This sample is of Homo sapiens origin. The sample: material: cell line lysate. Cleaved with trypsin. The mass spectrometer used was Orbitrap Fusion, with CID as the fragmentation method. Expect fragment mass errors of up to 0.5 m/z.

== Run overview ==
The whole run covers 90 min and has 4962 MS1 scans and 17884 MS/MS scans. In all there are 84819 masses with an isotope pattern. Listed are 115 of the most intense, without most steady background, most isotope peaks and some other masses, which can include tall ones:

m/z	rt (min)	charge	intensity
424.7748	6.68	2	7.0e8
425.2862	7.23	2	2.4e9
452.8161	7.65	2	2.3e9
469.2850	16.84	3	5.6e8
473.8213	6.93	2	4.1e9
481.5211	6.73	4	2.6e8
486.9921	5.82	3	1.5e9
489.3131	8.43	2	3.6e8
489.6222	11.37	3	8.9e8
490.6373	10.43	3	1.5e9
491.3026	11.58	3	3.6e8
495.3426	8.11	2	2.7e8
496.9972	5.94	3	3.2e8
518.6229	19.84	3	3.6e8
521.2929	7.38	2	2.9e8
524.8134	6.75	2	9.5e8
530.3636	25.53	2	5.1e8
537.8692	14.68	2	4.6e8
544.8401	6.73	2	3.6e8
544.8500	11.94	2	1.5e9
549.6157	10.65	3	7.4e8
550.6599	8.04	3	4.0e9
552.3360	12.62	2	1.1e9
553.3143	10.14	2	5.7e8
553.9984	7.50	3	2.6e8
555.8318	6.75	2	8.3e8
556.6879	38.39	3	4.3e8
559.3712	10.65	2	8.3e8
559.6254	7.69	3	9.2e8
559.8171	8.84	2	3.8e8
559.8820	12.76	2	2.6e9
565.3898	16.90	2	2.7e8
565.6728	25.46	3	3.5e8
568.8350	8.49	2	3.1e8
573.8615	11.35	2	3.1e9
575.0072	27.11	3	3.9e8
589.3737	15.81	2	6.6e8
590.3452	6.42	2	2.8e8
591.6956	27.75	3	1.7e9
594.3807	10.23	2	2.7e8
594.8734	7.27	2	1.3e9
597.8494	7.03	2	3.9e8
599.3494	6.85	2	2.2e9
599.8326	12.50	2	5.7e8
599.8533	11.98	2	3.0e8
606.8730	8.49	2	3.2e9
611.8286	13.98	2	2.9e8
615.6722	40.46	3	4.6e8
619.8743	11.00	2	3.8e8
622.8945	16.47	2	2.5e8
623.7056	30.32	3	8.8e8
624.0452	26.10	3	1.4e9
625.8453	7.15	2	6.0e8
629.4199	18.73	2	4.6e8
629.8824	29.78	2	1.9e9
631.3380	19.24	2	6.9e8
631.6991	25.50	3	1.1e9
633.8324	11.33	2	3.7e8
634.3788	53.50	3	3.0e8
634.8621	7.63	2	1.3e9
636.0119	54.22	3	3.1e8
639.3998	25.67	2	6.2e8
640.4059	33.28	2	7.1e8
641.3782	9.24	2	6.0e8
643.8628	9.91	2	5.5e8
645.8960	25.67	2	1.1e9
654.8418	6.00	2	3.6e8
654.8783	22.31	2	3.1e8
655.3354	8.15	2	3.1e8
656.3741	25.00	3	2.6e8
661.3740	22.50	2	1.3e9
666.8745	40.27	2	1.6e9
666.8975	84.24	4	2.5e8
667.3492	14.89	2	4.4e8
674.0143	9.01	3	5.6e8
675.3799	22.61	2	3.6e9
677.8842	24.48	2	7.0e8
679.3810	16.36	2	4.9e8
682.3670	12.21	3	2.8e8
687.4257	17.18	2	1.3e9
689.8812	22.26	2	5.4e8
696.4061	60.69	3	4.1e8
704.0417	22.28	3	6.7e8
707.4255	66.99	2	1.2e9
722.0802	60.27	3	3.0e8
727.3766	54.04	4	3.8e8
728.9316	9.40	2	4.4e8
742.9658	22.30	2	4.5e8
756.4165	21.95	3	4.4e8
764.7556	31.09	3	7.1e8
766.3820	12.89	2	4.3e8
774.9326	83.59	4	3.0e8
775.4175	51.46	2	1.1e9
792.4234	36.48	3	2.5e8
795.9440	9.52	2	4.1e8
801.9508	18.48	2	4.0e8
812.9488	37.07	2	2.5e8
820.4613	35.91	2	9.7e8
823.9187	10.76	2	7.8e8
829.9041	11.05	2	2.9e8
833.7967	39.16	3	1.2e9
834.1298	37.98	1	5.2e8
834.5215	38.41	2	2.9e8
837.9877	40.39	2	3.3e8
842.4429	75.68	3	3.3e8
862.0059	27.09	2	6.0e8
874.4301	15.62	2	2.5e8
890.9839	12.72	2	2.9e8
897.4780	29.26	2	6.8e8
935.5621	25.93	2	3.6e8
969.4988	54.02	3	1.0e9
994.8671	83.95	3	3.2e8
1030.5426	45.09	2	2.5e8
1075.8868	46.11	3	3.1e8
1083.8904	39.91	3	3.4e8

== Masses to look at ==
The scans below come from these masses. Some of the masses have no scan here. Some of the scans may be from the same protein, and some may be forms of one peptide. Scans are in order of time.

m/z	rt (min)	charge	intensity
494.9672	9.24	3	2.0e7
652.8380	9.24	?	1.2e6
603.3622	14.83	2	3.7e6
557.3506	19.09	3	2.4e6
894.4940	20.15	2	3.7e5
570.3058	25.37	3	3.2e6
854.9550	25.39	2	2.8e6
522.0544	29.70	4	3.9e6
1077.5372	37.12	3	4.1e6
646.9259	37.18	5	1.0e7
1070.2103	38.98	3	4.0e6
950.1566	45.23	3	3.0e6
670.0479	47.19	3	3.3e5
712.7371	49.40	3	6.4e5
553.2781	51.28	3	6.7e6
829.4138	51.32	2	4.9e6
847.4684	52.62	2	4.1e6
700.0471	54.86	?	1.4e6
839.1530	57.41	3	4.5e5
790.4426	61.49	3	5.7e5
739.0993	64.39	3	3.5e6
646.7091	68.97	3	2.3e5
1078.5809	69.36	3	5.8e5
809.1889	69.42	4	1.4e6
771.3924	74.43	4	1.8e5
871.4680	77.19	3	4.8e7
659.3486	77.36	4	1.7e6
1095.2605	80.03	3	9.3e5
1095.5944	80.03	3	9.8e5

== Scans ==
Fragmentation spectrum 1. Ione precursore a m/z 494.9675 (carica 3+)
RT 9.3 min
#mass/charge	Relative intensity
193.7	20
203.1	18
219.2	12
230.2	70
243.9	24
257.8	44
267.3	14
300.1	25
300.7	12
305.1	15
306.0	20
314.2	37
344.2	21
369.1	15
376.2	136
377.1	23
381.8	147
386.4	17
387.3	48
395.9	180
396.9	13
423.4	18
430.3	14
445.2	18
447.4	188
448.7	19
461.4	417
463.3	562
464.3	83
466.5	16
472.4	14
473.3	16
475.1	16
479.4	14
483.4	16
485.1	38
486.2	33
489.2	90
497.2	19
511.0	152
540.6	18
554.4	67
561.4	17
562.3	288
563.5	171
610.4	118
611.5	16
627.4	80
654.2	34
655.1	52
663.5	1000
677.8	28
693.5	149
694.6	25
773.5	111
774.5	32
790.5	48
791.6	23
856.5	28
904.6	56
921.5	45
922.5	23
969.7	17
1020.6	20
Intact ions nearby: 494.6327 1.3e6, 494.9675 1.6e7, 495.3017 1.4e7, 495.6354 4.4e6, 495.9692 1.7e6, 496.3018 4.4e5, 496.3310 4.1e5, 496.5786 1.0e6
Peak annotations: b2++ (257.8) | b3++ (314.2) | y1+ (376.2) | y1+ isotope (377.1) | b4++ (395.9) | b5++ (461.4) | y2+ (463.3) | y2+ isotope (464.3) | precursor-H2O+++ (489.2) | b6++ (511.0) | b7++ (554.4) | y3+ (562.3) | b3-NH3+ (610.4) | b3-NH3+ isotope (611.5) | b3+ (627.4) | y4+ (693.5) | y4+ isotope (694.6) | b4+ (790.5) | b4+ isotope (791.6) | y5+ (856.5) | b5-NH3+ (904.6) | b5+ (921.5) | b5+ isotope (922.5)
Possible peptides: {"[TMT6plex]-RQLYMVSK[TMT6plex]": 0.99}

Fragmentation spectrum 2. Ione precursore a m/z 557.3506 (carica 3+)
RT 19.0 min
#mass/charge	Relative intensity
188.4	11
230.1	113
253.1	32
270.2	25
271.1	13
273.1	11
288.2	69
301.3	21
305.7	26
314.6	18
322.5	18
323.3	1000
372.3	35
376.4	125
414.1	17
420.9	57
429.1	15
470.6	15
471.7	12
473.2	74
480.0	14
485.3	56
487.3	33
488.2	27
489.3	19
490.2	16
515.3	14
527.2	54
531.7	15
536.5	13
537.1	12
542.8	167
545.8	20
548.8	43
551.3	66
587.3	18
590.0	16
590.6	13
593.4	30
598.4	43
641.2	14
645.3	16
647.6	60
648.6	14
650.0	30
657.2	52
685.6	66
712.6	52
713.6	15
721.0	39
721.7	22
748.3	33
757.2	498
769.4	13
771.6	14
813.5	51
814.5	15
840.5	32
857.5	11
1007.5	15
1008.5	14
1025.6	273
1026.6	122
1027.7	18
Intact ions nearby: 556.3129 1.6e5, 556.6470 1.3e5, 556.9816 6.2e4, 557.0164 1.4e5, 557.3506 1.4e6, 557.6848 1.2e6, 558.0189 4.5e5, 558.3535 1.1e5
Peak annotations: b1+ (301.3) | y3++ (323.3) | b2+ (372.3) | y1+ (376.4) | b3+ (485.3) | y8++ (593.4) | b4+ (598.4) | y9++ (650.0) | y10++ (685.6) | b5+ (712.6) | b5+ isotope (713.6) | b6+ (813.5) | b6+ isotope (814.5) | y5-NH3+ (840.5) | b8+ (1025.6) | b8+ isotope (1026.6)
Possible peptides: {"[TMT6plex]-AAILNTPDLRK[TMT6plex]": 0.99}

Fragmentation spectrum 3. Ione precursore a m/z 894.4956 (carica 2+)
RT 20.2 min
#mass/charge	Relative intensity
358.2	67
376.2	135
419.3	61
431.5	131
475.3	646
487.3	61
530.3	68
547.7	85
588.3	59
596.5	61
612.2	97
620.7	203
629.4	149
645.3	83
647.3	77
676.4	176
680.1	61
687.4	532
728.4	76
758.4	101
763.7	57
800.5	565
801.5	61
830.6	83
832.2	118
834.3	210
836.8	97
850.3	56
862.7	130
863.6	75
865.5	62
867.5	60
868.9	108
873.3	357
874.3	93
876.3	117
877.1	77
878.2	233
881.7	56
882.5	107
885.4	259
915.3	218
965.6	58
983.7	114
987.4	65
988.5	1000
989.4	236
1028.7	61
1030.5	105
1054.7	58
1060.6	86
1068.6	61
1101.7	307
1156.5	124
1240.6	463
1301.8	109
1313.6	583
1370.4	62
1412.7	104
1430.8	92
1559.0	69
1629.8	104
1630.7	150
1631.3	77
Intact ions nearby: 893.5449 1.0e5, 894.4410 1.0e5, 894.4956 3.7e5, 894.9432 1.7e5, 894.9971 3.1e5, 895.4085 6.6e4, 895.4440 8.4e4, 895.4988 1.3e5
Peak annotations: y1+ (376.2) | y2+ (475.3) | b2+ (487.3) | b3+ (588.3) | b4+ (645.3) | y4+ (687.4) | b5+ (758.4) | y5+ (800.5) | y5+ isotope (801.5) | b6+ (873.3) | b6+ isotope (874.3) | precursor-H2O++ (885.4) | y6+ (915.3) | b7+ (988.5) | b7+ isotope (989.4) | y7+ (1030.5) | b8+ (1101.7) | y10+ (1301.8) | b10+ (1313.6) | b11+ (1412.7) | y11+ (1430.8)
Possible peptides: {"[TMT6plex]-QETGIDDIPDVK[TMT6plex]": 0.99}

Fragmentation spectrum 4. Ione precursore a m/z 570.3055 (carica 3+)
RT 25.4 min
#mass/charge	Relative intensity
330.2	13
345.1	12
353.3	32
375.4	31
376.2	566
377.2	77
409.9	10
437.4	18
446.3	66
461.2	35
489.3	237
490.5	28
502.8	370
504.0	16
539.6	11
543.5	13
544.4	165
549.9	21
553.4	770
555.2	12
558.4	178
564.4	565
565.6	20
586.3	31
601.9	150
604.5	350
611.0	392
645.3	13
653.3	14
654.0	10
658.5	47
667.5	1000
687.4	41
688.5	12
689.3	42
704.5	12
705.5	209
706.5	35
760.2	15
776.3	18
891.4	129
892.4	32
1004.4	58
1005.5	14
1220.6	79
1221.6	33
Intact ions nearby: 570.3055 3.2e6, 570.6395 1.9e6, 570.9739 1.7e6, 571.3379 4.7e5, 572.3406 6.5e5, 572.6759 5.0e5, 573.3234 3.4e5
Peak annotations: y4++ (353.3) | y1+ (376.2) | y1+ isotope (377.2) | b6++ (446.3) | b2+ (461.2) | y2+ (489.3) | y2+ isotope (490.5) | b7++ (502.8) | b8-H2O++ (544.4) | b8++ (553.4) | b3+ (558.4) | precursor-H2O+++ (564.4) | y3-H2O+ (586.3) | b9-H2O++ (601.9) | y3+ (604.5) | b9++ (611.0) | b10-H2O++ (658.5) | b10++ (667.5) | y4-H2O+ (687.4) | y4-H2O+ isotope (688.5) | b4+ (689.3) | y4+ (705.5) | y4+ isotope (706.5) | b5+ (776.3) | b6+ (891.4) | b6+ isotope (892.4) | b7+ (1004.4) | b7+ isotope (1005.5) | b9+ (1220.6) | b9+ isotope (1221.6)
Possible peptides: {"[TMT6plex]-C[Carbamidomethyl]APMSDLTDLK[TMT6plex]": 0.99}

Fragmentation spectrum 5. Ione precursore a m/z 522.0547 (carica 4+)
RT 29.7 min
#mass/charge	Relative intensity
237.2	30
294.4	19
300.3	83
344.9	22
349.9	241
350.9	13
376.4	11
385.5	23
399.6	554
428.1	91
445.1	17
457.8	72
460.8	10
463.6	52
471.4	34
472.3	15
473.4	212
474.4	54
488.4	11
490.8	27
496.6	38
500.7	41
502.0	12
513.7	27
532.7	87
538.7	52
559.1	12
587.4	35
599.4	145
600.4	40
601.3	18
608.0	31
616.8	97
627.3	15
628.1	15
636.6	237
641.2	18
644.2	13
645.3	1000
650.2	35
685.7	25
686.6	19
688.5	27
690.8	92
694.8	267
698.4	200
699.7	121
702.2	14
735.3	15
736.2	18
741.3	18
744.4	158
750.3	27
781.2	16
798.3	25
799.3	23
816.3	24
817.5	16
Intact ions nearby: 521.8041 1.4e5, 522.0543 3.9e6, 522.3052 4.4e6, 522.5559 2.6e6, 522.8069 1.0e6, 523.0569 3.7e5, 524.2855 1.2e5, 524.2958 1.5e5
Peak annotations: y2++ (237.2) | b4++ (300.3) | y4++ (344.9) | b5++ (349.9) | b6++ (399.6) | b3+ (471.4) | y2+ (473.4) | y2+ isotope (474.4) | y3+ (587.4) | b4+ (599.4) | b4+ isotope (600.4) | y9++ (616.8) | y10++ (645.3) | y4+ (688.5) | y11++ (694.8) | b5+ (698.4) | b12++ (699.7) | y12++ (744.4)
Possible peptides: {"[TMT6plex]-AGIQVVGDDLTVTNPK[TMT6plex]": 0.99}

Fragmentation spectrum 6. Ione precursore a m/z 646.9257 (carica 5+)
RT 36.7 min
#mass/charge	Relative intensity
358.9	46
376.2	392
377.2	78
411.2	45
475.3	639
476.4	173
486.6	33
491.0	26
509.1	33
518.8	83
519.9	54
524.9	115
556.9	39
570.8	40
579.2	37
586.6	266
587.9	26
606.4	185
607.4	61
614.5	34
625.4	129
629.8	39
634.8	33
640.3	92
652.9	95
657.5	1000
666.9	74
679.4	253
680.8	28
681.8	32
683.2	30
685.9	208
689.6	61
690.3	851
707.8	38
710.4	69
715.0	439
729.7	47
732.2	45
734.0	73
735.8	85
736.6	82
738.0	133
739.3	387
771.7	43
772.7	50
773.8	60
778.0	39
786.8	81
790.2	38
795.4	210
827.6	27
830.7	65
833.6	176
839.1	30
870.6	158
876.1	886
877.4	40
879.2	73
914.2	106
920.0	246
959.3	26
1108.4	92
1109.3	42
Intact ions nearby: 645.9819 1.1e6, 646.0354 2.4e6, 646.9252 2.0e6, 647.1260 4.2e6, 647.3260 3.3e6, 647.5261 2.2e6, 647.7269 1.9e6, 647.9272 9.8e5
Peak annotations: y1+ (376.2) | y1+ isotope (377.2) | y2+ (475.3) | y2+ isotope (476.4) | y3+ (606.4) | y3+ isotope (607.4) | b10++ (679.4) | b11++ (735.8) | y10++ (738.0) | b12++ (786.8) | b14++ (879.2) | b17++ (1108.4)
Possible peptides: {"[TMT6plex]-AYHEQLSVAEITNAC[Carbamidomethyl]FEPANQMVK[TMT6plex] with a sodium ion in place of a proton (+21.982 Da); the site is not settled": 0.90}

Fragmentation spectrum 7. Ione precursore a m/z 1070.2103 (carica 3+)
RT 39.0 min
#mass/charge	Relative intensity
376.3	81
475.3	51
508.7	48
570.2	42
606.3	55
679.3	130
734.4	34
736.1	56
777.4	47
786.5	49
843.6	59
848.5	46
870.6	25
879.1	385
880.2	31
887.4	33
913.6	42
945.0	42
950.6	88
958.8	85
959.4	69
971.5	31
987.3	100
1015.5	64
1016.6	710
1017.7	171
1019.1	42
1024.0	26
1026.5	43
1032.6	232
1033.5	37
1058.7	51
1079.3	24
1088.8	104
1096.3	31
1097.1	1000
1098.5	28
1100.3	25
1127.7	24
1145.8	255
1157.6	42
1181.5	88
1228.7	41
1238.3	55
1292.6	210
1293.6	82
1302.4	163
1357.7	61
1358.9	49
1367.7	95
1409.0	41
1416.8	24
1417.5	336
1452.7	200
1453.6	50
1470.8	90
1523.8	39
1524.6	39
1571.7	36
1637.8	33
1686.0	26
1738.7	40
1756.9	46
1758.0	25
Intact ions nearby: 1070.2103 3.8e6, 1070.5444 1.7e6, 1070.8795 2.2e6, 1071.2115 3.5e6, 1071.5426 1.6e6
Compared with scan 6, the neutral mass is about 21.98 Da lighter. Shared peaks include that scan's b10++, b11++, b12++, b14++, y1+ and y2+. Shifted by that mass, divided by the ion's charge: scan 6's b17++ to 1097.1.
Peak annotations: y1+ (376.3) | y2+ (475.3) | b10++ (679.3) | y4+ (734.4) | b11++ (736.1) | b12++ (786.5) | b13++ (843.6) | y5+ (848.5) | b14++ (879.1) | b15++ (958.8) | b6+ (971.5) | y7+ (1016.6) | y7+ isotope (1017.7) | y16++ (1026.5) | b16++ (1032.6) | b7+ (1058.7) | b17++ (1097.1) | y8-H2O+ (1127.7) | b18++ or y8+ (1145.8) | b8+ (1157.6) | b19++ (1181.5) | b9+ (1228.7) | b20++ (1238.3) | y9+ (1292.6) | y9+ isotope (1293.6) | b21++ (1302.4) | b10+ (1357.7) | b10+ isotope (1358.9) | b22++ (1367.7) | b23++ (1417.5) | y10+ (1452.7) | y10+ isotope (1453.6) | b11+ (1470.8) | y11+ (1523.8) | y11+ isotope (1524.6) | b12+ (1571.7) | y12+ (1637.8) | b13+ (1686.0) | b14+ (1756.9) | b14+ isotope (1758.0)
Possible peptides: {"[TMT6plex]-AYHEQLSVAEITNAC[Carbamidomethyl]FEPANQMVK[TMT6plex]": 0.99}

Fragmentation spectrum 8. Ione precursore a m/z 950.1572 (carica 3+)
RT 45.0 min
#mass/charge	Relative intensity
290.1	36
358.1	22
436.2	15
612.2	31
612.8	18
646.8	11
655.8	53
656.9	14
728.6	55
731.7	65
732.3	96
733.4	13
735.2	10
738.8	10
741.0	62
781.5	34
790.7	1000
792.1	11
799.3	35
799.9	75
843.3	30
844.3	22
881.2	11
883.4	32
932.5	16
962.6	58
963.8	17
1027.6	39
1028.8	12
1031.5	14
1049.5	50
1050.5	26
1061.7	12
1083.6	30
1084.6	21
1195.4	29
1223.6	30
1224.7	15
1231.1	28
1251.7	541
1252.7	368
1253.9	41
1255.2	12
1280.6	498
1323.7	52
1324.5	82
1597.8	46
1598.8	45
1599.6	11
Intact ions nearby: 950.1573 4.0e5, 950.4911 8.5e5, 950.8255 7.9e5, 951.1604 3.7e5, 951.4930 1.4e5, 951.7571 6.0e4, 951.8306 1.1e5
Peak annotations: y3+ (290.1) | b1+ (358.1) | b4+ (728.6) | b13-H2O++ (790.7) | b13++ (799.3) | b5+ (843.3) | b15++ (883.4) | b7+ (1027.6) | b7+ isotope (1028.8) | y12+ (1083.6) | y12+ isotope (1084.6) | b22++ (1195.4) | b9+ (1223.6) | b9+ isotope (1224.7) | y14+ (1251.7) | y14+ isotope (1252.7) | b24++ (1280.6) | b25++ (1323.7) | b13+ (1597.8) | b13+ isotope (1598.8)
Possible peptides: {"[TMT6plex]-QPSWDPSPVSSTVPAPSPLSAAAVSPS": 0.90}

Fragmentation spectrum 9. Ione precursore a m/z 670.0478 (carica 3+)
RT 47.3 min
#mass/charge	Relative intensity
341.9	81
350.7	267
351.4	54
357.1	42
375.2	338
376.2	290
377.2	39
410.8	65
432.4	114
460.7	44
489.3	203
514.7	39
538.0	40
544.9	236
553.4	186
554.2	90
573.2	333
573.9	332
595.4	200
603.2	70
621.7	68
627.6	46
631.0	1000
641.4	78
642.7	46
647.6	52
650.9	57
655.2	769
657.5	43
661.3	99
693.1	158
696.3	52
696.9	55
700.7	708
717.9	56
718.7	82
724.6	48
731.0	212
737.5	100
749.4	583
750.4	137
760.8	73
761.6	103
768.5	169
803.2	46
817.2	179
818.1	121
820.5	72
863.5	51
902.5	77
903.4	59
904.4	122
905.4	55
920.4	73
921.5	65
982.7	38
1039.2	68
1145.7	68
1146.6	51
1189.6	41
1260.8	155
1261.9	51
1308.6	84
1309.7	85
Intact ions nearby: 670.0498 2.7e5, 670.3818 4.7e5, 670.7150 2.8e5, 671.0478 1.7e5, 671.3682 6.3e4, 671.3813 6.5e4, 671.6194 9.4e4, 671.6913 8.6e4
Peak annotations: y4++ (350.7) | y5++ (432.4) | y6++ (460.7) | y2+ (489.3) | b7++ (544.9) | b8++ (573.2) | y3+ (603.2) | b9++ (655.2) | y4+ (700.7) | b12++ (817.2) | y5+ (863.5) | b6+ (902.5) | y6+ (920.4) | b8+ (1145.7) | b8+ isotope (1146.6) | b9+ (1308.6) | b9+ isotope (1309.7)
Possible peptides: {"[TMT6plex]-VEPYIAWGYPNLK[TMT6plex]": 0.99}

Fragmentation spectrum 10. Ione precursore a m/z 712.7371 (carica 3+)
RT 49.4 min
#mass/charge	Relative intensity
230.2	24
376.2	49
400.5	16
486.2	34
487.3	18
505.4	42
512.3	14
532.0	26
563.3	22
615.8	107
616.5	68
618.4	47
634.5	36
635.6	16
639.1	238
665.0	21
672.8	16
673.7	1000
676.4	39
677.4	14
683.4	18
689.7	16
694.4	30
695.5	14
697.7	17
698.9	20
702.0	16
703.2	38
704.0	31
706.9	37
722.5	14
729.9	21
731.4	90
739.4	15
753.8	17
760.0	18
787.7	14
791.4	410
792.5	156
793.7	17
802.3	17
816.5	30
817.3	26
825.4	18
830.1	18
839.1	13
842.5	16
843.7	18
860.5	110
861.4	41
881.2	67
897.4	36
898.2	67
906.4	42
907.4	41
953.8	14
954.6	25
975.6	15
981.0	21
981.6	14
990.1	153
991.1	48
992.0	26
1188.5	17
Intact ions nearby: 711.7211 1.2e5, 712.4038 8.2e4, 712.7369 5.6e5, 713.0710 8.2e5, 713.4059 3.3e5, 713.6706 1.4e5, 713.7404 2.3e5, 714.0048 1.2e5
Peak annotations: y1+ (376.2) | y2+ (505.4) | b7++ (532.0) | b3+ (563.3) | y8++ (615.8) | y3+ (618.4) | b9++ (639.1) | y9++ (673.7) | b4+ (676.4) | b4+ isotope (677.4) | b10-H2O++ (694.4) | y4+ (731.4) | b5+ (791.4) | b5+ isotope (792.5) | b12++ (816.5) | y5+ (860.5) | y5+ isotope (861.4) | b13++ (881.2) | y13++ (897.4) | b6+ (906.4)
Possible peptides: {"[TMT6plex]-IGYLN[Deamidated]DRVDELLEK[TMT6plex]": 0.99}

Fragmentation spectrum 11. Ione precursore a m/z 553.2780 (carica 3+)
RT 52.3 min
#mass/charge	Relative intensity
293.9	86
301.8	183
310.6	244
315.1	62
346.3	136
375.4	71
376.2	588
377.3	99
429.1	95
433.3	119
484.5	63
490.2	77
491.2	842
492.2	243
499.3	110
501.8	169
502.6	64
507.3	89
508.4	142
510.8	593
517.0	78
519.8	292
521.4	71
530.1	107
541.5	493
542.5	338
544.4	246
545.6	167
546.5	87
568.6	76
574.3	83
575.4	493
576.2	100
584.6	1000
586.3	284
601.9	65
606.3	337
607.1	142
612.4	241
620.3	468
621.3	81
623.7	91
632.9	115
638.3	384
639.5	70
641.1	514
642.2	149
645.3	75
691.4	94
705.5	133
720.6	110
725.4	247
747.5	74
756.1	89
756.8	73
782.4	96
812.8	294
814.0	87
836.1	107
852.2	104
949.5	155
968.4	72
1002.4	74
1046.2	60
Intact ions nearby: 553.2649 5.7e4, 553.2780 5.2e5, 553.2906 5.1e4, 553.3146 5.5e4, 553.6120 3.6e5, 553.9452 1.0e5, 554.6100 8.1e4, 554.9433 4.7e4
Peak annotations: y1+ (376.2) | y8++ or b8++ (584.6) | y9++ (641.1) | y4+ (720.6)
Possible peptides: {"[TMT6plex]-M[Oxidation]IEM[Oxidation]DGTENK[TMT6plex]": 0.95}

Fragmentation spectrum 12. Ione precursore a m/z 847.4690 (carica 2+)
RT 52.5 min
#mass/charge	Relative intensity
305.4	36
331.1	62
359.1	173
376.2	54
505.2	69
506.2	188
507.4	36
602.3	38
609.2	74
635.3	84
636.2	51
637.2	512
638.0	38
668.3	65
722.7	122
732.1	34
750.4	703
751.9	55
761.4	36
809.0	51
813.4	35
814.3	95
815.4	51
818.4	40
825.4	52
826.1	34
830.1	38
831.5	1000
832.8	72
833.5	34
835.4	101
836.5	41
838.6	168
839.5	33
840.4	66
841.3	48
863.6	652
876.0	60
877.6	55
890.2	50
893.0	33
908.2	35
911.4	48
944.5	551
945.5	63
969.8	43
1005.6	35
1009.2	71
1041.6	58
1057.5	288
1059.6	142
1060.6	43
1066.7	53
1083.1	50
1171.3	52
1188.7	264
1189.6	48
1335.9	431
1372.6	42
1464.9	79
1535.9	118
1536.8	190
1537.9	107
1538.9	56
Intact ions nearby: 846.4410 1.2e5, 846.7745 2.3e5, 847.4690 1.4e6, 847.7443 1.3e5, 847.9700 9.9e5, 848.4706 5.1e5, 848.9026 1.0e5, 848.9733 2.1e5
Peak annotations: a1+ (331.1) | b1+ (359.1) | b2+ (506.2) | a3+ (609.2) | y6+ (635.3) | b3+ (637.2) | y12++ (668.3) | b4+ (750.4) | y8-H2O+ (813.4) | y8-NH3+ (814.3) | y8-NH3+ isotope (815.4) | y8+ (831.5) | a5+ (835.4) | precursor-H2O++ (838.6) | b5+ (863.6) | y9+ (944.5) | y9+ isotope (945.5) | b7-H2O+ (1041.6) | y10+ (1057.5) | b7+ (1059.6) | b7+ isotope (1060.6) | y11+ (1188.7) | y11+ isotope (1189.6) | y12+ (1335.9) | b11+ (1372.6)
Possible peptides: {"[TMT6plex]-EFMILPVGAANFR": 0.99}

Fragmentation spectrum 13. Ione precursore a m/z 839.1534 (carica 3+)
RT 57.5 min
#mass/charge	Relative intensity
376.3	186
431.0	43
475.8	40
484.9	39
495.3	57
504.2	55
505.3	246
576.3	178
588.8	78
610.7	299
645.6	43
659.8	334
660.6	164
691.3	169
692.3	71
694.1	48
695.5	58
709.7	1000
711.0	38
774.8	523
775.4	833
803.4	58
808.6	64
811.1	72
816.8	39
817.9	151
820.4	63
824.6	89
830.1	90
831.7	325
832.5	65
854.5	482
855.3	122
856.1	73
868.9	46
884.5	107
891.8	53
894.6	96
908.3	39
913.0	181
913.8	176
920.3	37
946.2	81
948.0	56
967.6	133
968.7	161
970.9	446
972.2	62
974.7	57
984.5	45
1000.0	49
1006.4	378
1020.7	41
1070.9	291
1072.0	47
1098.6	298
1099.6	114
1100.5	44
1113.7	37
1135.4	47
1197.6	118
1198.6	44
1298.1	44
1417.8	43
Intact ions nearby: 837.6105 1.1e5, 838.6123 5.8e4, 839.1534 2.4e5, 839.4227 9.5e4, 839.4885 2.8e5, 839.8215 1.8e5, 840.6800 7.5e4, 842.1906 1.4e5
Peak annotations: y1+ (376.3) | b5++ (495.3) | y2+ (505.3) | y3+ (576.3) | b7++ (610.7) | b8++ (659.8) | y4+ (691.3) | y4+ isotope (692.3) | b9++ (709.7) | b10++ (775.4) | b11++ (831.7) | y5+ (854.5) | b12++ (913.0) | y6+ (967.6) | b13++ (970.9) | b14++ (1006.4) | b15++ (1070.9) | y7+ (1098.6) | y7+ isotope (1099.6) | y8+ (1197.6) | y8+ isotope (1198.6) | b9+ (1417.8)
Possible peptides: {"[TMT6plex]-K[TMT6plex]FGVVTEVVMIYDAEK[TMT6plex]": 0.99}

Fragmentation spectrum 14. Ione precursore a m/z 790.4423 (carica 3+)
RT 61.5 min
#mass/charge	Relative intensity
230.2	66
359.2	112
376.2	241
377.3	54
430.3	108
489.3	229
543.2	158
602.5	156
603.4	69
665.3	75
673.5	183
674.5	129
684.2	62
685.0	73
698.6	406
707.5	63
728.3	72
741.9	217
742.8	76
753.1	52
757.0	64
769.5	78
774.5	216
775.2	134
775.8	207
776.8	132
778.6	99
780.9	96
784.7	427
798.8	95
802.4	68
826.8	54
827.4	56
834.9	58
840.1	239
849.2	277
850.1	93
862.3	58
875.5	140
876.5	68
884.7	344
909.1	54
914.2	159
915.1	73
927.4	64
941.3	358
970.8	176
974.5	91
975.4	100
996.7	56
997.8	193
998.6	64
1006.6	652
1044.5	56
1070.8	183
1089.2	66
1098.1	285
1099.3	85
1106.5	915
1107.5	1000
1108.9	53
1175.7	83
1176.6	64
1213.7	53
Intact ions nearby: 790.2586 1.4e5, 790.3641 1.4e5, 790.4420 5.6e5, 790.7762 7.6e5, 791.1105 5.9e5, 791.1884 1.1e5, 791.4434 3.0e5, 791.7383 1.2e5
Peak annotations: b1+ (359.2) | y1+ (376.2) | y1+ isotope (377.3) | b2+ (430.3) | y2+ (489.3) | b3+ (543.2) | y3+ (602.5) | y3+ isotope (603.4) | y4+ (673.5) | b10++ (698.6) | b11++ (741.9) | y5+ (774.5) | b12++ (798.8) | b5+ (802.4) | b13++ (849.2) | b14-H2O++ (875.5) | b14++ (884.7) | y14++ (914.2) | b15++ (941.3) | y15++ (970.8) | y7+ (974.5) | b16++ (997.8)
Possible peptides: {"[TMT6plex]-EALMQQLNSESLTALLK[TMT6plex] + a sodium ion in place of a proton (+21.982 Da) (site open)": 0.90}

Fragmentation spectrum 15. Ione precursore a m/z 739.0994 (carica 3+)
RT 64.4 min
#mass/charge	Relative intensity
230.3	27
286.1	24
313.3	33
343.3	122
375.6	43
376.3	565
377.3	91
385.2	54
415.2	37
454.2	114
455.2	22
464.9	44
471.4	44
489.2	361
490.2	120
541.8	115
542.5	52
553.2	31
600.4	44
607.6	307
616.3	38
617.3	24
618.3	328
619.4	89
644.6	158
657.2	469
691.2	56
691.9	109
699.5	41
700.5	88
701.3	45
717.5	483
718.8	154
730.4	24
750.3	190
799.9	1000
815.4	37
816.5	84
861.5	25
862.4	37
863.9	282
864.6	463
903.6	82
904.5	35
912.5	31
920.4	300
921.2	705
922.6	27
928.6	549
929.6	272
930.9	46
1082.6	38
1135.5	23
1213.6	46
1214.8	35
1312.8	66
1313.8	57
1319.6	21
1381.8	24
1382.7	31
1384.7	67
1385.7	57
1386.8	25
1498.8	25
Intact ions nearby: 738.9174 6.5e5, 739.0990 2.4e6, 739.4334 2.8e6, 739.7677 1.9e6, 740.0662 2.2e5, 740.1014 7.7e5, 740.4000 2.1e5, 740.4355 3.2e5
Peak annotations: b1+ (343.3) | y1+ (376.3) | y1+ isotope (377.3) | y2-H2O+ (471.4) | y2+ (489.2) | y2+ isotope (490.2) | b8++ (541.8) | y3-H2O+ (600.4) | b9++ (607.6) | y3+ (618.3) | y3+ isotope (619.4) | y10++ (644.6) | b10++ (657.2) | y4-H2O+ (699.5) | y4+ (717.5) | b12++ (750.3) | b13++ (799.9) | b5+ (815.4) | y5+ (816.5) | b14++ (863.9) | y6+ (903.6) | y6+ isotope (904.5) | b15++ (920.4) | b6+ (928.6) | b6+ isotope (929.6) | b8+ (1082.6) | b9+ (1213.6) | b9+ isotope (1214.8) | b10+ (1312.8) | b10+ isotope (1313.8) | b11-H2O+ (1381.8) | b12+ (1498.8)
Possible peptides: {"[TMT6plex]-LPPYDIPGMVSVVELK[TMT6plex]": 0.99}

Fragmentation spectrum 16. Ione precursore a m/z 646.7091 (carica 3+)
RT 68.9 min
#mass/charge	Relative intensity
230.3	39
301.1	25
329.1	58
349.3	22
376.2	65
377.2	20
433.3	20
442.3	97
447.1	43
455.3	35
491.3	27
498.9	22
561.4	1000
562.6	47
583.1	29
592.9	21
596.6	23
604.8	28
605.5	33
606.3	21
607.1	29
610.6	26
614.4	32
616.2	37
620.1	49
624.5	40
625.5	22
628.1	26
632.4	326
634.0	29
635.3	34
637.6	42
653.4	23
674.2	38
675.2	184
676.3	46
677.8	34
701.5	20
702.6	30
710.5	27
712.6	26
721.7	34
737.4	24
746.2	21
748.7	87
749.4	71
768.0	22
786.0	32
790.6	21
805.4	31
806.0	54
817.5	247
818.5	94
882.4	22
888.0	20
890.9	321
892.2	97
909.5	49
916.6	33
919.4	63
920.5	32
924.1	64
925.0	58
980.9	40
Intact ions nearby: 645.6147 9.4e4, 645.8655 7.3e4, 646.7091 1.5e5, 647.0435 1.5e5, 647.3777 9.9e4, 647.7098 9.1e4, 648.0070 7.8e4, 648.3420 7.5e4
Peak annotations: b1+ (329.1) | y1+ (376.2) | y1+ isotope (377.2) | b2+ (442.3) | y7++ (561.4) | b9++ (632.4) | y10++ (748.7) | y11++ (805.4) | b5+ (817.5) | b5+ isotope (818.5) | y5+ (909.5) | b6+ (916.6)
Possible peptides: {"[TMT6plex]-VIPYDVLPDWLK[TMT6plex] with a sodium ion in place of a proton (+21.982 Da) (unlocalised)": 0.90}

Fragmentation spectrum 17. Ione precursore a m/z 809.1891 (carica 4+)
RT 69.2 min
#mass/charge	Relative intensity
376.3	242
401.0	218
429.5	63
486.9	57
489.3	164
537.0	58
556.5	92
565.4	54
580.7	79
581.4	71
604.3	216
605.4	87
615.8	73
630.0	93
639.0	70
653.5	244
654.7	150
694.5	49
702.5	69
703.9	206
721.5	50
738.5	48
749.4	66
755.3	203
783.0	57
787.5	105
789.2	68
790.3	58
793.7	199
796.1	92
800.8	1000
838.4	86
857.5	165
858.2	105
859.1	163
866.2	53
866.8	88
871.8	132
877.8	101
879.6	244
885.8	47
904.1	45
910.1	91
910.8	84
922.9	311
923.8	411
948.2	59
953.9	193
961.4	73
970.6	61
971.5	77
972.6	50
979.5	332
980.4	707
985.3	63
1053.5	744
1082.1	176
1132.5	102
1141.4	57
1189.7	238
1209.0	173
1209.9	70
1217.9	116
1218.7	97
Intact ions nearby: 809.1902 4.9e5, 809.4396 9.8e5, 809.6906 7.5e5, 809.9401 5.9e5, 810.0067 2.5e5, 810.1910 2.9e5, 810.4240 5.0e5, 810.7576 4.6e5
Peak annotations: y1+ (376.3) | y5++ (401.0) | y6++ (429.5) | y2+ (489.3) | y8++ (537.0) | y9++ (565.4) | y3+ (604.3) | y3+ isotope (605.4) | y10++ (639.0) | y5+ (800.8) | y6+ (857.5) | b14++ (866.8) | b15++ (922.9) | b16-H2O++ (970.6) | y7+ (971.5) | y7+ isotope (972.6) | b16++ (979.5) | b17++ (1053.5) | b19++ (1132.5) | b21++ (1217.9)
Possible peptides: {"[TMT6plex]-SSFVC[Carbamidomethyl]VLLSHGEEGIIFGTNGPVDLK[TMT6plex]": 0.99}

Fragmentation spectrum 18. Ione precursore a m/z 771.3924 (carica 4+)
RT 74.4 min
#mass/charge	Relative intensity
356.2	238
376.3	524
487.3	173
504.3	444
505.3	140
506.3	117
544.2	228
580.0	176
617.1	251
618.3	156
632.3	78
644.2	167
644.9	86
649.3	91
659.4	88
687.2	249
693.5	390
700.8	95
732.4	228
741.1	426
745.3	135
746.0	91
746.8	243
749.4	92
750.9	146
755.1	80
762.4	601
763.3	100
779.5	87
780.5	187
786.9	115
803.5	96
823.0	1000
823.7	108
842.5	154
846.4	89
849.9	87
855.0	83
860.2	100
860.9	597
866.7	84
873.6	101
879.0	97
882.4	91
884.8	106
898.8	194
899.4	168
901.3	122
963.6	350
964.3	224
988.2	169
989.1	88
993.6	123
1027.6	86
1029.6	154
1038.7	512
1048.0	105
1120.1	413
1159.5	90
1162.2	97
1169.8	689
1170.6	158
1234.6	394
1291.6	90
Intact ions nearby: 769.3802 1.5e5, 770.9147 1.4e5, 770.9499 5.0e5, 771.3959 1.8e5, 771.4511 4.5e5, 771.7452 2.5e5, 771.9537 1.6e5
Peak annotations: y1+ (376.3) | y2-NH3+ (487.3) | y2+ (504.3) | y2+ isotope (505.3) | b4-NH3+ (632.3) | b4+ (649.3) | b5-NH3+ or y10++ (745.3) | b5+ (762.4) | b5+ isotope (763.3) | b6-NH3+ (842.5) | y12++ (898.8) | y15++ (1048.0)
Possible peptides: {"[TMT6plex]-GNFTLPEVAEC[Carbamidomethyl]FDEITYVELQK[TMT6plex] with a sodium ion in place of a proton (+21.982 Da) (unlocalised)": 0.40, "none of these": 0.60}

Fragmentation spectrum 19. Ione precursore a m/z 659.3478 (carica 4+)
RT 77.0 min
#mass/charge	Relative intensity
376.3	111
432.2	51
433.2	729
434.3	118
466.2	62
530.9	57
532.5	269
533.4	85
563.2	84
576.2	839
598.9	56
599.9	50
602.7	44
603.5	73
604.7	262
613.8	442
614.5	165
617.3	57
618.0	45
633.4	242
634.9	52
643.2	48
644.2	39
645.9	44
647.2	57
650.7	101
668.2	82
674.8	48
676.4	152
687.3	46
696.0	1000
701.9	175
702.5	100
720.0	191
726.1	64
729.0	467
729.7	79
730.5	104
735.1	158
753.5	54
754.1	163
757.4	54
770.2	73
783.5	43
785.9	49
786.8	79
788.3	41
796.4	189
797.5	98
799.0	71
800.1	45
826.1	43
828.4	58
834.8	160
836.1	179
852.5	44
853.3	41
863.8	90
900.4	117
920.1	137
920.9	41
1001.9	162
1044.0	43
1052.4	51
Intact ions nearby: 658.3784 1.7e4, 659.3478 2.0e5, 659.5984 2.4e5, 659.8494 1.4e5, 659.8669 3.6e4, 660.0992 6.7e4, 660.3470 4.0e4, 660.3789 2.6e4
Peak annotations: y1+ (376.3) | b2-H2O+ (432.2) | y2+ (433.2) | y2+ isotope (434.3) | b3+ (563.2) | y4+ (633.4) | b4+ (676.4) | y16+++ (729.0) | y5+ (796.4) | y5+ isotope (797.5) | y12++ (834.8) | b12++ (863.8) | y13++ (900.4) | b13++ (920.1) | b14++ (1001.9)
Possible peptides: {"[TMT6plex]-YGIIC[Carbamidomethyl]MEDLIHEIYTVGK[TMT6plex] + a sodium ion in place of a proton (+21.982 Da) (site open)": 0.90}

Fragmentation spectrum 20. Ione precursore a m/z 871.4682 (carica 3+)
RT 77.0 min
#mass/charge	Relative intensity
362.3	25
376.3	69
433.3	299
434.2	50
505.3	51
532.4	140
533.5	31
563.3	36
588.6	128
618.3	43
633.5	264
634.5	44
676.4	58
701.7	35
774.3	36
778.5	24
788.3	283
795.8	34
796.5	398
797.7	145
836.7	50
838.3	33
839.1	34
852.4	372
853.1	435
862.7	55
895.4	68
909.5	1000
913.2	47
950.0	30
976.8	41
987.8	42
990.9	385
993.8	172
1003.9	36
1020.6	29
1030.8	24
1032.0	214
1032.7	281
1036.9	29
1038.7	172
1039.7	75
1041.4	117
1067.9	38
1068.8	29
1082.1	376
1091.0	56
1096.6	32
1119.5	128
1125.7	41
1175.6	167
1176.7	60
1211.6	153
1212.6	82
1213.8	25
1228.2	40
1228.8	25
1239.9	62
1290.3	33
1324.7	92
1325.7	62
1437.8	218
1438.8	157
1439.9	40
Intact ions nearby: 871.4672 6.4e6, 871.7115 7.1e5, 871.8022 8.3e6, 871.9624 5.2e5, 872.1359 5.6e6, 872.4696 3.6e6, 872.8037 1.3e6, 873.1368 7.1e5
Against scan 19, this peptide measures about 21.98 Da lighter. The peaks in common include that scan's b3+, b4+, y1+, y2+, y4+ and y5+. Shifted by that mass, divided by the ion's charge: that scan's b14++ to 990.9.
Peak annotations: y1+ (376.3) | y2+ (433.3) | y2+ isotope (434.2) | y3+ (532.4) | y3+ isotope (533.5) | b3+ (563.3) | y8++ (588.6) | y4+ (633.5) | y4+ isotope (634.5) | b4+ (676.4) | y5-H2O+ (778.5) | b11++ (788.3) | y5+ (796.5) | y5+ isotope (797.7) | b12++ (852.4) | y6+ (909.5) | b14++ (990.9) | y7-H2O+ (1020.6) | b15-H2O++ (1032.0) | y7+ (1038.7) | y7+ isotope (1039.7) | b15++ (1041.4) | y16++ (1082.1) | b7+ (1096.6) | b17++ (1119.5) | y8+ (1175.6) | y8+ isotope (1176.7) | b8+ (1211.6) | b8+ isotope (1212.6) | b9+ (1324.7) | b9+ isotope (1325.7) | b10+ (1437.8) | b10+ isotope (1438.8)
Possible peptides: {"[TMT6plex]-YGIIC[Carbamidomethyl]MEDLIHEIYTVGK[TMT6plex]": 0.99}

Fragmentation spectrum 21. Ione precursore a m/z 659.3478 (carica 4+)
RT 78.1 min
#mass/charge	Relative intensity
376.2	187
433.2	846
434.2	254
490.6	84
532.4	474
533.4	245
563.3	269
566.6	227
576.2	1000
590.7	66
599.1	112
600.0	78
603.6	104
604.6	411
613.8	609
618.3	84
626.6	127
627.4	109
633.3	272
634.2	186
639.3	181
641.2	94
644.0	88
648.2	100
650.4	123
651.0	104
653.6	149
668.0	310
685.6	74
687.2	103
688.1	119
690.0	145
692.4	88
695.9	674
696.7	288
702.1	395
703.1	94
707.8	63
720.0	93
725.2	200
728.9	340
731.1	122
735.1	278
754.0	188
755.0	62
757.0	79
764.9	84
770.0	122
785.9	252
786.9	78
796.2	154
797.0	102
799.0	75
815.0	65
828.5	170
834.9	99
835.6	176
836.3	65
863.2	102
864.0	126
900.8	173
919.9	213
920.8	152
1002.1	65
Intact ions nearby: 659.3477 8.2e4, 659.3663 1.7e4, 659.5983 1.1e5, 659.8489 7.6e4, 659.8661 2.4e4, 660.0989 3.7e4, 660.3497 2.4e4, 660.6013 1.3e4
The same precursor as scan 19. The peaks in common include that scan's b3+, b13++, y1+, y2+ and y4+.
Peak annotations: y1+ (376.2) | y2+ (433.2) | y2+ isotope (434.2) | y3+ (532.4) | b3+ (563.3) | y4+ (633.3) | y11++ (770.0) | b5+ (836.3) | b13++ (919.9)
Possible peptides: {"[TMT6plex]-YGIIC[Carbamidomethyl]MEDLIHEIYTVGK[TMT6plex] and a sodium ion in place of a proton (+21.982 Da), position not fixed by the fragments": 0.90}

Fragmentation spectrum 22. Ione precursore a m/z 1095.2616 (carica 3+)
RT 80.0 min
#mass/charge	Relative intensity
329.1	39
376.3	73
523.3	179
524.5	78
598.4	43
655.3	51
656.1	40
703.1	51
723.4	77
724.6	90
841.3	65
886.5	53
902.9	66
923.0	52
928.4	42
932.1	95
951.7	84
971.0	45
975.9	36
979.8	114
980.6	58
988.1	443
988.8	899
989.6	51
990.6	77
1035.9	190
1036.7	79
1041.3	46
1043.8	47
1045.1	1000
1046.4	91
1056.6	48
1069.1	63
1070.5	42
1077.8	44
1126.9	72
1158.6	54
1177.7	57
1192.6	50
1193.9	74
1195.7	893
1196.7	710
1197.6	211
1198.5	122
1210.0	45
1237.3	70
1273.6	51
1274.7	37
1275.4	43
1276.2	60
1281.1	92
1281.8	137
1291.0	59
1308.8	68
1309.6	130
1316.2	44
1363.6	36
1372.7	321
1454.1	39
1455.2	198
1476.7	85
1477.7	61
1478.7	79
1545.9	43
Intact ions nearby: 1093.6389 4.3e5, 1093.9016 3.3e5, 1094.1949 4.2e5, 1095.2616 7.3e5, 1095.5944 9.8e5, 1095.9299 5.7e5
Peak annotations: b1+ (329.1) | y1+ (376.3) | y2+ (523.3) | y2+ isotope (524.5) | y8++ (598.4) | y4+ (723.4) | y6+ or y14-H2O++ (951.7) | b17++ (988.1) | y8-H2O+ (1177.7) | y8+ (1195.7) | y8+ isotope (1196.7) | b22++ (1281.1) | y21-H2O++ (1281.8) | y9+ (1308.8) | b12+ (1363.6) | b13+ (1476.7)
Possible peptides: {"[TMT6plex]-VSGTEGPFGTSNIQEQLLPFDLSIFK[TMT6plex] as its M+1 isotope": 0.65, "[TMT6plex]-VSGTEGPFGTSN[Deamidated]IQEQLLPFDLSIFK[TMT6plex]": 0.10, "[TMT6plex]-VSGTEGPFGTSNIQ[Deamidated]EQLLPFDLSIFK[TMT6plex]": 0.05, "[TMT6plex]-VSGTEGPFGTSNIQEQ[Deamidated]LLPFDLSIFK[TMT6plex]": 0.05}
The 1 Da shift has two readings: isotope or deamidation.

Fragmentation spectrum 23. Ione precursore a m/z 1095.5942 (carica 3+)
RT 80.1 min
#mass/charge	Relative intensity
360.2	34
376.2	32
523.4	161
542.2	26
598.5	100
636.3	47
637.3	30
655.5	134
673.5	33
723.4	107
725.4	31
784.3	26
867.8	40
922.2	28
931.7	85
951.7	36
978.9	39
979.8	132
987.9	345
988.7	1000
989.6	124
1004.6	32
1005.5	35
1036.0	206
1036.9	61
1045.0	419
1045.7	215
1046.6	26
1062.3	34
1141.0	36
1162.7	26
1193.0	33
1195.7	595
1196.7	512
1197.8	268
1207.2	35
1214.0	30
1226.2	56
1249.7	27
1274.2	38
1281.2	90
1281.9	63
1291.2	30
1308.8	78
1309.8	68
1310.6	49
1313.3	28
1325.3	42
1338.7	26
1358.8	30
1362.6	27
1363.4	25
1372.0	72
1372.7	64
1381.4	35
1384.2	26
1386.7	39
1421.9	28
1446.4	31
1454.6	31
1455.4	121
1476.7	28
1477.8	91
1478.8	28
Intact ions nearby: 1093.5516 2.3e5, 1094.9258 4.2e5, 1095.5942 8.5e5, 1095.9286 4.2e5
Peak annotations: y2+ (523.4) | y8++ (598.5) | y4+ (723.4) | y6+ (951.7) | b17-H2O++ (979.8) | b17++ (988.7) | b8+ (1004.6) | b18-H2O++ (1036.0) | b18++ (1045.0) | b10+ (1162.7) | y8+ (1195.7) | y8+ isotope (1196.7) | b11+ (1249.7) | b22++ (1281.2) | y21++ (1291.2) | y9+ (1308.8) | y9+ isotope (1309.8) | b24++ (1381.4) | y10+ (1421.9) | b13+ (1477.8) | b13+ isotope (1478.8)
Possible peptides: {"[TMT6plex]-VSGTEGPFGTSN[Deamidated]IQEQLLPFDLSIFK[TMT6plex] as its M+1 isotope": 0.45, "[TMT6plex]-VSGTEGPFGTSNIQ[Deamidated]EQLLPFDLSIFK[TMT6plex] as its M+1 isotope": 0.25, "[TMT6plex]-VSGTEGPFGTSNIQEQLLPFDLSIFK[TMT6plex] as its M+2 isotope": 0.10, "[TMT6plex]-VSGTEGPFGTSNIQEQ[Deamidated]LLPFDLSIFK[TMT6plex] as its M+1 isotope": 0.10}
The 1 Da shift has two readings: isotope or deamidation.

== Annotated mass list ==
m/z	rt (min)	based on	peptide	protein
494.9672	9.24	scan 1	[TMT6plex]-RQLYMVSK[TMT6plex]	NSUN2
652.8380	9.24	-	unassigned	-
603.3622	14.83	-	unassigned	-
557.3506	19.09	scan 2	[TMT6plex]-AAILNTPDLRK[TMT6plex]	GOT2
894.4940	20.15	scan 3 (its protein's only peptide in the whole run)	[TMT6plex]-QETGIDDIPDVK[TMT6plex]	LRRC8C (rests on one peptide)
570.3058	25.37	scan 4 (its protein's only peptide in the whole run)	[TMT6plex]-C[Carbamidomethyl]APMSDLTDLK[TMT6plex]	MKI67 (rests on one peptide)
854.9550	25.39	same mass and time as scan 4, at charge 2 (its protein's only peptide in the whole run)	[TMT6plex]-C[Carbamidomethyl]APMSDLTDLK[TMT6plex]	MKI67 (rests on one peptide)
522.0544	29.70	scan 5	[TMT6plex]-AGIQVVGDDLTVTNPK[TMT6plex]	ENO1
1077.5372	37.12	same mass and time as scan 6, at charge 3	[TMT6plex]-AYHEQLSVAEITNAC[Carbamidomethyl]FEPANQMVK[TMT6plex] and a sodium ion in place of a proton (+21.982 Da), position not fixed by the fragments	TUBA1A (or a close relative)
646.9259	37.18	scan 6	[TMT6plex]-AYHEQLSVAEITNAC[Carbamidomethyl]FEPANQMVK[TMT6plex] with a sodium ion in place of a proton (+21.982 Da) (unlocalised)	TUBA1A (or a close relative)
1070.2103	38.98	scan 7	[TMT6plex]-AYHEQLSVAEITNAC[Carbamidomethyl]FEPANQMVK[TMT6plex]	TUBA1A (or a close relative)
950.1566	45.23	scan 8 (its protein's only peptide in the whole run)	[TMT6plex]-QPSWDPSPVSSTVPAPSPLSAAAVSPS	RTN4 (rests on one peptide)
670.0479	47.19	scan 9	[TMT6plex]-VEPYIAWGYPNLK[TMT6plex]	RPL7
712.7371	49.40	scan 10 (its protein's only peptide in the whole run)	[TMT6plex]-IGYLN[Deamidated]DRVDELLEK[TMT6plex]	NT5C3A (rests on one peptide)
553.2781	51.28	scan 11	[TMT6plex]-M[Oxidation]IEM[Oxidation]DGTENK[TMT6plex]	ENO1
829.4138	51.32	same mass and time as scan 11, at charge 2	[TMT6plex]-M[Oxidation]IEM[Oxidation]DGTENK[TMT6plex]	ENO1
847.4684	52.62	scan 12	[TMT6plex]-EFMILPVGAANFR	ENO1
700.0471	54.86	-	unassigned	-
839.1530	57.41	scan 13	[TMT6plex]-K[TMT6plex]FGVVTEVVMIYDAEK[TMT6plex]	DAZAP1
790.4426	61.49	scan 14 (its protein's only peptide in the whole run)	[TMT6plex]-EALMQQLNSESLTALLK[TMT6plex] plus a sodium ion in place of a proton (+21.982 Da), site not determined	PEX3 (rests on one peptide)
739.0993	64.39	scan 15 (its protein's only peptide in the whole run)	[TMT6plex]-LPPYDIPGMVSVVELK[TMT6plex]	NUP160 (rests on one peptide)
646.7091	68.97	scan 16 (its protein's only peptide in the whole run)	[TMT6plex]-VIPYDVLPDWLK[TMT6plex] and a sodium ion in place of a proton (+21.982 Da), position not fixed by the fragments	ADIPOR1 (rests on one peptide)
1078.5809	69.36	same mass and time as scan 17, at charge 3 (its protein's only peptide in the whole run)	[TMT6plex]-SSFVC[Carbamidomethyl]VLLSHGEEGIIFGTNGPVDLK[TMT6plex]	CASP3 (rests on one peptide)
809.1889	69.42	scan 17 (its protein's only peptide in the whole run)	[TMT6plex]-SSFVC[Carbamidomethyl]VLLSHGEEGIIFGTNGPVDLK[TMT6plex]	CASP3 (rests on one peptide)
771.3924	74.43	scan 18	[TMT6plex]-GNFTLPEVAEC[Carbamidomethyl]FDEITYVELQK[TMT6plex] with a sodium ion in place of a proton (+21.982 Da) (unlocalised) (only a guess)	HNRNPU, if the peptide is right
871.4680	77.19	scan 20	[TMT6plex]-YGIIC[Carbamidomethyl]MEDLIHEIYTVGK[TMT6plex]	RPL7
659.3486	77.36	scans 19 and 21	[TMT6plex]-YGIIC[Carbamidomethyl]MEDLIHEIYTVGK[TMT6plex] + a sodium ion in place of a proton (+21.982 Da) (site open)	RPL7
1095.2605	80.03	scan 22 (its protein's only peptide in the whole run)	[TMT6plex]-VSGTEGPFGTSNIQEQLLPFDLSIFK[TMT6plex] as its M+1 isotope (uncertain)	NISCH (rests on one peptide)
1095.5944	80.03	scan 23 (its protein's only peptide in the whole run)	[TMT6plex]-VSGTEGPFGTSN[Deamidated]IQEQLLPFDLSIFK[TMT6plex] as its M+1 isotope (uncertain)	NISCH (rests on one peptide)

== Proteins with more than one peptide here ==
- Scans 5, 11 and 12: 3 peptides of Alpha-enolase (ENO1, P06733). These scans cover residues 94-103, 167-179 and 311-326 of its 434 residues.
- Scans 9, 19, 20 and 21: 2 peptides of Large ribosomal subunit protein uL30 (RPL7, P18124). These scans cover residues 136-148 and 182-199 of its 248 residues.